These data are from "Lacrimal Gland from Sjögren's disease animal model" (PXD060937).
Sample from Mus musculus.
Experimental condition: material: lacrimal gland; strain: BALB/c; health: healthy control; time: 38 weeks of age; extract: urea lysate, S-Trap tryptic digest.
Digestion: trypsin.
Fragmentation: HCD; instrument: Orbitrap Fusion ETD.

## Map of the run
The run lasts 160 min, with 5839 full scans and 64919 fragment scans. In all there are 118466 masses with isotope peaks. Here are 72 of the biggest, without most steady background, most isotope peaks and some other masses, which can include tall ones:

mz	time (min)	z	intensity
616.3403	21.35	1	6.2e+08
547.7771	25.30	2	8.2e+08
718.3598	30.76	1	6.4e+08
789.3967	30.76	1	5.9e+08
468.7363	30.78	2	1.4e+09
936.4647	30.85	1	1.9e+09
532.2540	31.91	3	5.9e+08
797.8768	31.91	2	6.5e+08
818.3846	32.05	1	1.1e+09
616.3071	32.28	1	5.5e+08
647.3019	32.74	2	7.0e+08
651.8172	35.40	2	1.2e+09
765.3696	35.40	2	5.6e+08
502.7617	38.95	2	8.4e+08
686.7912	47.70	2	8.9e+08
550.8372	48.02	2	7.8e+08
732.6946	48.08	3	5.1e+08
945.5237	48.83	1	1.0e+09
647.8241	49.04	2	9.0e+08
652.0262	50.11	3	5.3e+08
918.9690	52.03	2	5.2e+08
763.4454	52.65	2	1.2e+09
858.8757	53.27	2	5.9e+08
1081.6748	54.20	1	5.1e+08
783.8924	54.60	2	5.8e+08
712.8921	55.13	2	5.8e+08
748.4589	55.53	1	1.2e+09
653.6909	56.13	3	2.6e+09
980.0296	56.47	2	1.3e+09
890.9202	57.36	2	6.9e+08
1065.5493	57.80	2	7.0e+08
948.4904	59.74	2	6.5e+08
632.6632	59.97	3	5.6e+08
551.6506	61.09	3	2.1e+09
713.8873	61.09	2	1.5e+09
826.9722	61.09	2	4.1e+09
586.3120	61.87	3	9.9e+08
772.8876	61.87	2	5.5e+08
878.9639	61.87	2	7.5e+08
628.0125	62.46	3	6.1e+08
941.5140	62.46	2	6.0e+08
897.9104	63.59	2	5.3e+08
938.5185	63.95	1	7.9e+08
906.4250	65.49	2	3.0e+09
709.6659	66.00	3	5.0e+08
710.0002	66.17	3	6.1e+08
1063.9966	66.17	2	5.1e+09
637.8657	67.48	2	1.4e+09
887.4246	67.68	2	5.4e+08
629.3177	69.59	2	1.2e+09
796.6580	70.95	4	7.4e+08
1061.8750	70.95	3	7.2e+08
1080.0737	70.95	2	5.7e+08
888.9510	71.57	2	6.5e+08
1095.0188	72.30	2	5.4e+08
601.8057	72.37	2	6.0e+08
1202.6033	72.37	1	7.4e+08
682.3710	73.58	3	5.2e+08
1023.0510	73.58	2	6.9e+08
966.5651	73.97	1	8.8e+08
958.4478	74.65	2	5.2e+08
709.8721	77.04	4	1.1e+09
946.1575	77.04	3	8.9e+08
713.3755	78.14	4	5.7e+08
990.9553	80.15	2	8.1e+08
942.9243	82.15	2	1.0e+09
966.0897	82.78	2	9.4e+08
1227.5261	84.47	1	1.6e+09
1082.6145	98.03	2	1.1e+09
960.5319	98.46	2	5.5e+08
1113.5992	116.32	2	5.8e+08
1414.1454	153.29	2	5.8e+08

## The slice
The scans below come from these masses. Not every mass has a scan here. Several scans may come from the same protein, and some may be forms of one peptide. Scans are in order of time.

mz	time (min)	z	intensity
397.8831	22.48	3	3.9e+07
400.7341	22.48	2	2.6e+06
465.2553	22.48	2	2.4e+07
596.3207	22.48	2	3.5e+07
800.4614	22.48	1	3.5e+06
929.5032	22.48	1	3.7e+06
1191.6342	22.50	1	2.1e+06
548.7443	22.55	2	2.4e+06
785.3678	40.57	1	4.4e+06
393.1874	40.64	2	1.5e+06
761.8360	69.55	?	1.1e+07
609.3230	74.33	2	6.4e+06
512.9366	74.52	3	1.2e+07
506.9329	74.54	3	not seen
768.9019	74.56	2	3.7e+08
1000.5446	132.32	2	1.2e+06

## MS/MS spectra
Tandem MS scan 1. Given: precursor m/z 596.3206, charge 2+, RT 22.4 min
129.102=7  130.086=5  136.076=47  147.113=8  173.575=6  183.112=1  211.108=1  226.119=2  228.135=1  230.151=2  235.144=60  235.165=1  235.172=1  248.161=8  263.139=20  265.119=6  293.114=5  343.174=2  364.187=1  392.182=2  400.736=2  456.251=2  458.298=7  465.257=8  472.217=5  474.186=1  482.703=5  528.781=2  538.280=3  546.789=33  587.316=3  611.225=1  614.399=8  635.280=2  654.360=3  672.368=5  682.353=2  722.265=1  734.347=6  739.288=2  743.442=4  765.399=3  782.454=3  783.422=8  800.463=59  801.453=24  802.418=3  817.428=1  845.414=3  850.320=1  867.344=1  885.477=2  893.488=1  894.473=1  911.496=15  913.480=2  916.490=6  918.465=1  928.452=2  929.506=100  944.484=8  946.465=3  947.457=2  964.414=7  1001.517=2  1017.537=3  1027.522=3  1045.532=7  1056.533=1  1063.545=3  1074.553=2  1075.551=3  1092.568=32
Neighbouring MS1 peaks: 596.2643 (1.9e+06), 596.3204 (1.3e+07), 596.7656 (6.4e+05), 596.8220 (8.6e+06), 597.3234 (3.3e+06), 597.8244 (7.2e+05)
Top candidate: VYEGERPLTK
ID confidence: 0.99
Ion assignments: 129.10 -> y1-H2O | 130.09 -> y1-NH3 | 136.08 -> imm(Y) | 147.11 -> y1 | 230.15 -> y2-H2O | 235.14 -> a2 | 248.16 -> y2 | 263.14 -> b2 | 265.12 -> int. YE-CO | 293.11 -> int. YE | 343.17 -> int. GER | 364.19 -> a3 | 392.18 -> b3 | 400.74 -> y7++ | 456.25 -> y8-H2O++ | 458.30 -> y4 | 465.26 -> y8++ | 472.22 -> int. EGER | 538.28 -> y9-NH3++ | 546.79 -> y9++ | 587.32 -> prec-H2O++ | 614.40 -> y5 | 734.35 -> b6 | 743.44 -> y6 | 782.45 -> y7-H2O | 800.46 -> y7 | 911.50 -> y8-H2O | 916.49 -> a8 | 929.51 -> y8 | 944.48 -> b8 | 1017.54 -> a9 | 1027.52 -> b9-H2O | 1045.53 -> b9 | 1074.55 -> y9-H2O | 1075.55 -> y9-NH3 | 1092.57 -> y9

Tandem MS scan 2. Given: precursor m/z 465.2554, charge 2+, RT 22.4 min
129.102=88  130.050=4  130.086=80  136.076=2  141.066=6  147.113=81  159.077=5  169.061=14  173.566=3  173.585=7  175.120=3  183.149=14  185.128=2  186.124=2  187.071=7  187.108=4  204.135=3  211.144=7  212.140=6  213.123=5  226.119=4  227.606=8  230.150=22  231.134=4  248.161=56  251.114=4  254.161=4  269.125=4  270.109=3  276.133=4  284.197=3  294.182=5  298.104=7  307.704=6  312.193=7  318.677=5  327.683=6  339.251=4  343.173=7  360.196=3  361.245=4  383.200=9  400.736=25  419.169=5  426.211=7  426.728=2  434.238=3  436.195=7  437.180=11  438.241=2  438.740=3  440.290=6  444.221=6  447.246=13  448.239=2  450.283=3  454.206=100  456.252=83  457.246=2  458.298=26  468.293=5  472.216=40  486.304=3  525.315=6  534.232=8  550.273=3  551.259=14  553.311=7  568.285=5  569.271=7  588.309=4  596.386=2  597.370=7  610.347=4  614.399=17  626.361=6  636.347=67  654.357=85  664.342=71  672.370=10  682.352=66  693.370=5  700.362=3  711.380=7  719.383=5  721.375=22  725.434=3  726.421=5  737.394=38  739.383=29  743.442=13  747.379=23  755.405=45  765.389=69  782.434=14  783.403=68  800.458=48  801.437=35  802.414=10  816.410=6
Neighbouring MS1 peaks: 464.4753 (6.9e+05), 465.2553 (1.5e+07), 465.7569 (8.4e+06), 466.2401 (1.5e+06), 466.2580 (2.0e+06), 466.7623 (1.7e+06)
Compared with scan 1, this peptide measures about 262.13 Da lighter. The two peak together, so the shorter may have broken off the longer in the ion source. Recurring here: that scan's y1, y2, y4, y5, y6, y7 and y7++. Moved by the same mass: that scan's b6 to 472.22 (b4 here), b8 to 682.35 (b6 here), b9 to 783.40 (b7 here).
Top candidate: EGERPLTK
ID confidence: 0.99
Ion assignments: 129.10 -> y1-H2O | 130.09 -> y1-NH3 | 147.11 -> y1 | 159.08 -> a2 | 169.06 -> b2-H2O | 183.15 -> int. PL-CO | 187.07 -> b2 | 211.14 -> int. PL | 227.61 -> b4-H2O++ | 230.15 -> y2-H2O | 231.13 -> y2-NH3 | 248.16 -> y2 | 254.16 -> int. RP | 276.13 -> b5-H2O++ | 294.18 -> int. PLT-H2O | 298.10 -> b3-H2O | 307.70 -> y5++ | 312.19 -> int. PLT | 343.17 -> int. GER | 361.25 -> y3 | 383.20 -> b7-H2O++ | 400.74 -> y7++ | 440.29 -> y4-H2O | 444.22 -> a4 | 454.21 -> b4-H2O | 456.25 -> prec-H2O++ | 458.30 -> y4 | 468.29 -> int. RPLT | 472.22 -> b4 | 551.26 -> b5-H2O | 569.27 -> b5 | 596.39 -> y5-H2O | 597.37 -> y5-NH3 | 614.40 -> y5 | 654.36 -> a6 | 664.34 -> b6-H2O | 682.35 -> b6 | 725.43 -> y6-H2O | 726.42 -> y6-NH3 | 743.44 -> y6 | 755.41 -> a7 | 765.39 -> b7-H2O | 783.40 -> b7 | 800.46 -> y7

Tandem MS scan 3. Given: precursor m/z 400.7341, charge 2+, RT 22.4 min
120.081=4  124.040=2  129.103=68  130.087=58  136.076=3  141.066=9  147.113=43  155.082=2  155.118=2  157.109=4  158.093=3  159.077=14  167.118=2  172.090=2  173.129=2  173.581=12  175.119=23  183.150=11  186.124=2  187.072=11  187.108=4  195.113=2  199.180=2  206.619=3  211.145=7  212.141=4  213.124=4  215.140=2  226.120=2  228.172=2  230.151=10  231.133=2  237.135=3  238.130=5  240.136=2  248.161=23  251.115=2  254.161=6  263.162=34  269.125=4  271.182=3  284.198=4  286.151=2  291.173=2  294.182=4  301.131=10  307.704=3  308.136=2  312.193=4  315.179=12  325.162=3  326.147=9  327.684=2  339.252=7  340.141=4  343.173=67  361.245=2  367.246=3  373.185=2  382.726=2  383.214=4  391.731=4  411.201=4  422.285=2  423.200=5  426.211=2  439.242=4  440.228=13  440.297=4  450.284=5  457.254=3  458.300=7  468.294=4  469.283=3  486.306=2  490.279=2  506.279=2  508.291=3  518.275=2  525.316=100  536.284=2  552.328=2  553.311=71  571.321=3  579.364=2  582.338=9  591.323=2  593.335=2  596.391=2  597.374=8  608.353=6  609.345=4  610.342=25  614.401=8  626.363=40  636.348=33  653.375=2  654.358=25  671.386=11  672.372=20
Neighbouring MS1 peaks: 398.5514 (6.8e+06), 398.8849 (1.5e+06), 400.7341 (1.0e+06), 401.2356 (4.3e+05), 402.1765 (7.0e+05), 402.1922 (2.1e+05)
Relative to scan 2, the neutral mass is about 129.04 Da lighter. The two peak together, so the shorter may have broken off the longer in the ion source. Recurring here: that scan's y1, y2, y3, y4, y5 and y5++. Moved by the same mass: that scan's b4 to 343.17 (b3 here), b5 to 440.23 (b4 here), b6 to 553.31 (b5 here), b7 to 654.36 (b6 here).
Top candidate: GERPLTK
ID confidence: 0.98
Ion assignments: 129.10 -> y1-H2O | 130.09 -> y1-NH3 | 147.11 -> y1 | 159.08 -> a2 | 183.15 -> int. PL-CO | 187.07 -> b2 | 211.15 -> int. PL | 215.14 -> int. LT | 230.15 -> y2-H2O | 231.13 -> y2-NH3 | 248.16 -> y2 | 254.16 -> int. RP | 286.15 -> int. ER | 294.18 -> int. PLT-H2O | 307.70 -> y5++ | 312.19 -> int. PLT | 315.18 -> a3 | 325.16 -> b3-H2O | 326.15 -> b3-NH3 | 327.68 -> b6++ | 343.17 -> b3 | 361.25 -> y3 | 367.25 -> int. RPL | 391.73 -> prec-H2O++ | 423.20 -> b4-NH3 | 440.23 -> b4 | 458.30 -> y4 | 468.29 -> int. RPLT | 525.32 -> a5 | 536.28 -> b5-NH3 | 553.31 -> b5 | 596.39 -> y5-H2O | 597.37 -> y5-NH3 | 614.40 -> y5 | 626.36 -> a6 | 636.35 -> b6-H2O | 654.36 -> b6

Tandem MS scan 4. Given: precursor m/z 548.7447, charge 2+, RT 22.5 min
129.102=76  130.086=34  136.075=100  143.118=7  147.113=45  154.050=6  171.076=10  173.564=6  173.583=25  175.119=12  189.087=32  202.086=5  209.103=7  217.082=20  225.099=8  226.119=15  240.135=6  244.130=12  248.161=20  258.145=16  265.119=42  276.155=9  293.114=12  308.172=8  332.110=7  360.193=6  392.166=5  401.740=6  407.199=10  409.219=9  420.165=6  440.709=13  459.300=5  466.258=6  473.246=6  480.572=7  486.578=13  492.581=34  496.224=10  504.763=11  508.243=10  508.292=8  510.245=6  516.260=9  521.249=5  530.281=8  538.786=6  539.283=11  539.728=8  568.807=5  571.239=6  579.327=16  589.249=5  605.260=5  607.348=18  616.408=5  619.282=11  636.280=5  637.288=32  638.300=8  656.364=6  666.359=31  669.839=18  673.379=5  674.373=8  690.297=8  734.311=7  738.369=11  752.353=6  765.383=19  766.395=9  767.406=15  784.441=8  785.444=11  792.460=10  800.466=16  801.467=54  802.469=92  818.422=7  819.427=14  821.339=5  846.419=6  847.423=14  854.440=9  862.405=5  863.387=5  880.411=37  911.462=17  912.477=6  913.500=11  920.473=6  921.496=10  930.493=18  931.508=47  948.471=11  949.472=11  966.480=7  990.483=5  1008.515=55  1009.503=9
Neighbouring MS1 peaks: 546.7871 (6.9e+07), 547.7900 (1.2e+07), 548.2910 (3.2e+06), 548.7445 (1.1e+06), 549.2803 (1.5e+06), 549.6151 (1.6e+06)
Top candidate: SEDKETMEK
ID confidence: 0.99
Ion assignments: 129.10 -> y1-H2O | 130.09 -> y1-NH3 | 147.11 -> y1 | 189.09 -> a2 | 217.08 -> b2 | 258.15 -> y2-H2O | 276.16 -> y2 | 332.11 -> b3 | 407.20 -> y3 | 440.71 -> y7++ | 496.22 -> y8-H2O++ | 508.24 -> y4 | 571.24 -> b5-H2O | 589.25 -> b5 | 619.28 -> y5-H2O | 637.29 -> y5 | 690.30 -> b6 | 765.38 -> y6 | 821.34 -> b7 | 862.41 -> y7-H2O | 863.39 -> y7-NH3 | 880.41 -> y7

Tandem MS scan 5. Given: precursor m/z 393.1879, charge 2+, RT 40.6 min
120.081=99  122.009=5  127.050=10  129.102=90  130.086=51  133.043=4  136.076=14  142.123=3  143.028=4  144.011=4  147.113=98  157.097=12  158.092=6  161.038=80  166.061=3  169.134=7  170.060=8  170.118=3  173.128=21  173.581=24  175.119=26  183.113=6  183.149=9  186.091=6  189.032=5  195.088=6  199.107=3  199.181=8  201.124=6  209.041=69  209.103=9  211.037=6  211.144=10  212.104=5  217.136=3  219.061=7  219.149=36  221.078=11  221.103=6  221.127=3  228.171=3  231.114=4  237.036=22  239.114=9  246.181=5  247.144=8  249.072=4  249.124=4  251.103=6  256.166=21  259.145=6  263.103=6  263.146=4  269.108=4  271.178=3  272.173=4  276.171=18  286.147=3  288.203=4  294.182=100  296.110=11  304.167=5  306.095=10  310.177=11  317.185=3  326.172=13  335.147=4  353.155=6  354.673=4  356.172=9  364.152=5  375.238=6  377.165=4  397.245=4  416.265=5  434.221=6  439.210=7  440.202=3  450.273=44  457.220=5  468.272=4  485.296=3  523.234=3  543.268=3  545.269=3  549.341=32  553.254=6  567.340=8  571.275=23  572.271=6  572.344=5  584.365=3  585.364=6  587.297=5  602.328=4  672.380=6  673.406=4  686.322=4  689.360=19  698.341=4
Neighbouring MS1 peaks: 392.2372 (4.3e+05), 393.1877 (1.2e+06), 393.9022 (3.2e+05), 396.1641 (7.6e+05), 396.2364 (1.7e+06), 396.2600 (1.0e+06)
Top candidate: SC(+45.99)VGVFK
ID confidence: 0.95
Ion assignments: 120.08 -> imm(F) | 129.10 -> y1-H2O | 130.09 -> y1-NH3 | 147.11 -> y1 | 209.04 -> a2 | 237.04 -> b2 | 256.17 -> int. VGV | 276.17 -> y2-H2O | 294.18 -> y2 | 304.17 -> int. GVF | 306.10 -> int. C(+45.99)VG | 375.24 -> y3-H2O | 450.27 -> y4 | 549.34 -> y5 | 698.34 -> y6

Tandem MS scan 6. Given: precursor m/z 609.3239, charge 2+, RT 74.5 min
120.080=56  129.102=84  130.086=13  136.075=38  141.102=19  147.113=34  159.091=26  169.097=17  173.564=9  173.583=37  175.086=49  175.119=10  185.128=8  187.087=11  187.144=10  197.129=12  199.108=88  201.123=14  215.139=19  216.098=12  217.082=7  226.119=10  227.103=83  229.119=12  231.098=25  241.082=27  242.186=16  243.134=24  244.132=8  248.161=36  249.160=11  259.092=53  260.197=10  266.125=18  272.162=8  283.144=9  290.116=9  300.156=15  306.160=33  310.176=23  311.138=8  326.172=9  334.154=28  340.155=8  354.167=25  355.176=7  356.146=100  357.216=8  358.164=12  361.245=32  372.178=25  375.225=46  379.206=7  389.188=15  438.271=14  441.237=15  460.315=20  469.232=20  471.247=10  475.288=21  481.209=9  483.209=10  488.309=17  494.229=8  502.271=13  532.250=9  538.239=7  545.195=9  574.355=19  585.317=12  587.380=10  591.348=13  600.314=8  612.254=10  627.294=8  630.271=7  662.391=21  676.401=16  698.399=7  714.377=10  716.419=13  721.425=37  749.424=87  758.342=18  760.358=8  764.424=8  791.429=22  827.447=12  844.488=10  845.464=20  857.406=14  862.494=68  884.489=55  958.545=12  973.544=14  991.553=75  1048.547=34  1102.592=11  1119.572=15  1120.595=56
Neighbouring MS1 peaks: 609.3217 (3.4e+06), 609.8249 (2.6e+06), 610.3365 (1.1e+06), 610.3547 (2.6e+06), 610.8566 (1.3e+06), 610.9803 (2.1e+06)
Top candidate: PEEISAMVLTK
ID confidence: 0.99
Ion assignments: 129.10 -> y1-H2O | 130.09 -> y1-NH3 | 147.11 -> y1 | 199.11 -> a2 | 227.10 -> b2 | 248.16 -> y2 | 272.16 -> int. ISA | 290.12 -> int. SAM | 354.17 -> int. EEI-H2O | 356.15 -> b3 | 361.25 -> y3 | 372.18 -> int. EEI | 389.19 -> int. SAMV | 441.24 -> a4 | 460.32 -> y4 | 469.23 -> b4 | 591.35 -> y5 | 600.31 -> prec-H2O++ | 627.29 -> b6 | 662.39 -> y6 | 749.42 -> y7 | 758.34 -> b7 | 844.49 -> y8-H2O | 857.41 -> b8 | 862.49 -> y8 | 973.54 -> y9-H2O | 991.55 -> y9 | 1102.59 -> y10-H2O | 1120.60 -> y10

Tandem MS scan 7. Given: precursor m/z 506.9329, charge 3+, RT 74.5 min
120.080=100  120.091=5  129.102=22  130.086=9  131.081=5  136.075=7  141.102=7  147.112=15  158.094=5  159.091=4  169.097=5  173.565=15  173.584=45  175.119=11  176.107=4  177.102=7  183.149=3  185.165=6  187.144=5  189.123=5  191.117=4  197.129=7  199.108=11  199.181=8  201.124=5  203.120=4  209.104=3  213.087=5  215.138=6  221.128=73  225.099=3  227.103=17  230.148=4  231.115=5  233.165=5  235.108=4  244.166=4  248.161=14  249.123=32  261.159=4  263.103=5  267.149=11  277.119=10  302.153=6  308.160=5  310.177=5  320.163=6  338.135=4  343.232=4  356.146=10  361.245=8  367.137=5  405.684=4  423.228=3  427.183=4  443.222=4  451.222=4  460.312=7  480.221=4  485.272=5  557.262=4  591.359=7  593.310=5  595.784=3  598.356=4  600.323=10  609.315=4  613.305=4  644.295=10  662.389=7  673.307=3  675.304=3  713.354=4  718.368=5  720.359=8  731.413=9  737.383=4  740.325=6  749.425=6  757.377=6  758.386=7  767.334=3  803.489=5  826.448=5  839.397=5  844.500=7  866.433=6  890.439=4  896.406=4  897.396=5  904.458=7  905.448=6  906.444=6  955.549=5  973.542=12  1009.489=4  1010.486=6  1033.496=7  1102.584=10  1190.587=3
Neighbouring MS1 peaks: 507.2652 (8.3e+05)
Relative to scan 6, the neutral mass is about 301.14 Da heavier. Recurring here: scan 6's y1, y2, y3, y4, y5 and y6.
Top candidate: TFAPEEIS(-18.01)AMVLTK
ID confidence: 0.65
Also possible: TFAPEE(-18.01)ISAMVLTK [0.10]; none of these [0.25]
Ion assignments for the first candidate: 120.08 -> imm(F) | 129.10 -> y1-H2O | 130.09 -> y1-NH3 | 141.10 -> int. AP-CO | 147.11 -> y1 | 169.10 -> int. AP | 187.14 -> int. LT-CO | 197.13 -> int. LT-H2O | 199.11 -> int. PE-CO | 215.14 -> int. LT | 221.13 -> a2 | 227.10 -> int. PE | 230.15 -> y2-H2O | 231.12 -> b2-H2O | 248.16 -> y2 | 249.12 -> b2 | 302.15 -> b3-H2O | 320.16 -> b3 | 338.14 -> int. PEE-H2O | 343.23 -> y3-H2O | 356.15 -> int. PEE | 361.25 -> y3 | 427.18 -> int. APEE | 460.31 -> y4 | 591.36 -> y5 | 600.32 -> y11++ | 662.39 -> y6 | 675.30 -> b6 | 731.41 -> y7 | 839.40 -> b8-H2O | 844.50 -> y8 | 973.54 -> y9 | 1102.58 -> y10

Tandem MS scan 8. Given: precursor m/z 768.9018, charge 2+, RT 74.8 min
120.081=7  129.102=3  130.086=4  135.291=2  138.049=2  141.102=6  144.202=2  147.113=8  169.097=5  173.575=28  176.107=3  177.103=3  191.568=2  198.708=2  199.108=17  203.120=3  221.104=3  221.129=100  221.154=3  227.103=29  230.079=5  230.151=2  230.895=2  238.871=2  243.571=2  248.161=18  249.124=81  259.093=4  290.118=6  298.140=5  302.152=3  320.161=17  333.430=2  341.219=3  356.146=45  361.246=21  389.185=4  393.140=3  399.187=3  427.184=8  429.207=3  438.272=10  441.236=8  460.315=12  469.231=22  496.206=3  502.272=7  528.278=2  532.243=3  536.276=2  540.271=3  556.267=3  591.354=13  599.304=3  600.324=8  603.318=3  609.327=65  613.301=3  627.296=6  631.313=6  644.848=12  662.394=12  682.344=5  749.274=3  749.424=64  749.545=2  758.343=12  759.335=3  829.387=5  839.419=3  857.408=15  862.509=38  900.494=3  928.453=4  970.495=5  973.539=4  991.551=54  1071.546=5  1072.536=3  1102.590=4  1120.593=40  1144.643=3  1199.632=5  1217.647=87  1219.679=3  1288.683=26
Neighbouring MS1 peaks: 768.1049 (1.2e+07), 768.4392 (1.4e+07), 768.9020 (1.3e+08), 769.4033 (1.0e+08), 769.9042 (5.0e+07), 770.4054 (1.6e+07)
Against scan 6, this peptide measures about 319.16 Da heavier. The peaks in common include scan 6's y3, y4, y5, y6, y7, y8, y9 and y10.
Top candidate: TFAPEEISAMVLTK
ID confidence: 0.99
Ion assignments: 120.08 -> imm(F) | 129.10 -> y1-H2O | 130.09 -> y1-NH3 | 141.10 -> int. AP-CO | 147.11 -> y1 | 169.10 -> int. AP | 199.11 -> int. PE-CO | 221.13 -> a2 | 227.10 -> int. PE | 230.15 -> y2-H2O | 248.16 -> y2 | 249.12 -> b2 | 259.09 -> int. EE | 290.12 -> int. SAM | 298.14 -> int. APE | 302.15 -> b3-H2O | 320.16 -> b3 | 356.15 -> int. PEE | 361.25 -> y3 | 389.19 -> int. SAMV | 427.18 -> int. APEE | 460.32 -> y4 | 469.23 -> int. PEEI | 591.35 -> y5 | 600.32 -> y11-H2O++ | 609.33 -> y11++ | 627.30 -> int. PEEISA | 644.85 -> y12++ | 662.39 -> y6 | 749.42 -> y7 | 857.41 -> b8-H2O | 862.51 -> y8 | 973.54 -> y9-H2O | 991.55 -> y9 | 1102.59 -> y10-H2O | 1120.59 -> y10 | 1199.63 -> y11-H2O | 1217.65 -> y11 | 1288.68 -> y12

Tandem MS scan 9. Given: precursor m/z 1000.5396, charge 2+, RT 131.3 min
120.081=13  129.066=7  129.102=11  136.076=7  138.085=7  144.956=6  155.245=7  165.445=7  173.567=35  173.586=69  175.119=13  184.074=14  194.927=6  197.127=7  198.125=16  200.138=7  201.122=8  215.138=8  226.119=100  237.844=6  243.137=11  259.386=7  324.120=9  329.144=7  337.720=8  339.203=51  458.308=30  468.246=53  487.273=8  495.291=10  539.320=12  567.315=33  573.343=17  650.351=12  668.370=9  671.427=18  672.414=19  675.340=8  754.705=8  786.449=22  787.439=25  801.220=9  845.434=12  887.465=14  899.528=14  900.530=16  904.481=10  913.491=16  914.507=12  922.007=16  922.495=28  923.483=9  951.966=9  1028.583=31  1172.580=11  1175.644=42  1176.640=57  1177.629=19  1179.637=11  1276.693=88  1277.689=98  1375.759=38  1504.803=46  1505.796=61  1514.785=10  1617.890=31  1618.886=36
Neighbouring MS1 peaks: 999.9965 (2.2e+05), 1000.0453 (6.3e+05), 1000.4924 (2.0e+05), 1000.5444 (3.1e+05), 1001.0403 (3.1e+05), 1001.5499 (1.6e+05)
Top candidate: GVPQIEVTFEIDVN(+0.98)GILR
ID confidence: 0.90
Ion assignments: 120.08 -> imm(F) | 129.10 -> a2 | 175.12 -> y1 | 458.31 -> y4 | 495.29 -> b5 | 573.34 -> y5 | 668.37 -> int. PQIEVT | 672.41 -> y6 | 787.44 -> y7 | 900.53 -> y8 | 913.49 -> y16-H2O++ | 922.50 -> y16++ | 1176.64 -> y10 | 1277.69 -> y11 | 1505.80 -> y13 | 1618.89 -> y14

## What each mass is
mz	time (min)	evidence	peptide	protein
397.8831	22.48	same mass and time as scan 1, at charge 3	VYEGERPLTK	Hspa5
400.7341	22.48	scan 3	GERPLTK	Hspa5
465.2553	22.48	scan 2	EGERPLTK	Hspa5
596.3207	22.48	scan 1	VYEGERPLTK	Hspa5
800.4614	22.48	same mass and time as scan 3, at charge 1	GERPLTK	Hspa5
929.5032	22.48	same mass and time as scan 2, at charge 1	EGERPLTK	Hspa5
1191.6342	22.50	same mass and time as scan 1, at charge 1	VYEGERPLTK	Hspa5
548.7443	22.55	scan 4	SEDKETMEK	Hspa5
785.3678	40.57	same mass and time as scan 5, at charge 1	SC(+45.99)VGVFK	Hspa5
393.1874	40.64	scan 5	SC(+45.99)VGVFK	Hspa5
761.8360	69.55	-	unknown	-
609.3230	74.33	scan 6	PEEISAMVLTK	Hspa5
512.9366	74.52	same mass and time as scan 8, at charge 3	TFAPEEISAMVLTK	Hspa5
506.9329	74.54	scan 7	TFAPEEIS(-18.01)AMVLTK (uncertain)	Hspa5, if the peptide is right
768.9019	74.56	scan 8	TFAPEEISAMVLTK	Hspa5
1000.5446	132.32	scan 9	GVPQIEVTFEIDVN(+0.98)GILR	Hspa5

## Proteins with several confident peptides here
- Scans 1, 2, 3, 4, 5, 6, 8 and 9: 8 peptides of Endoplasmic reticulum chaperone BiP (Hspa5, P20029). These scans cover residues 41-47, 140-153, 466-475, 494-511 and 589-597 of its 655 residues. Scan 7 may belong here too.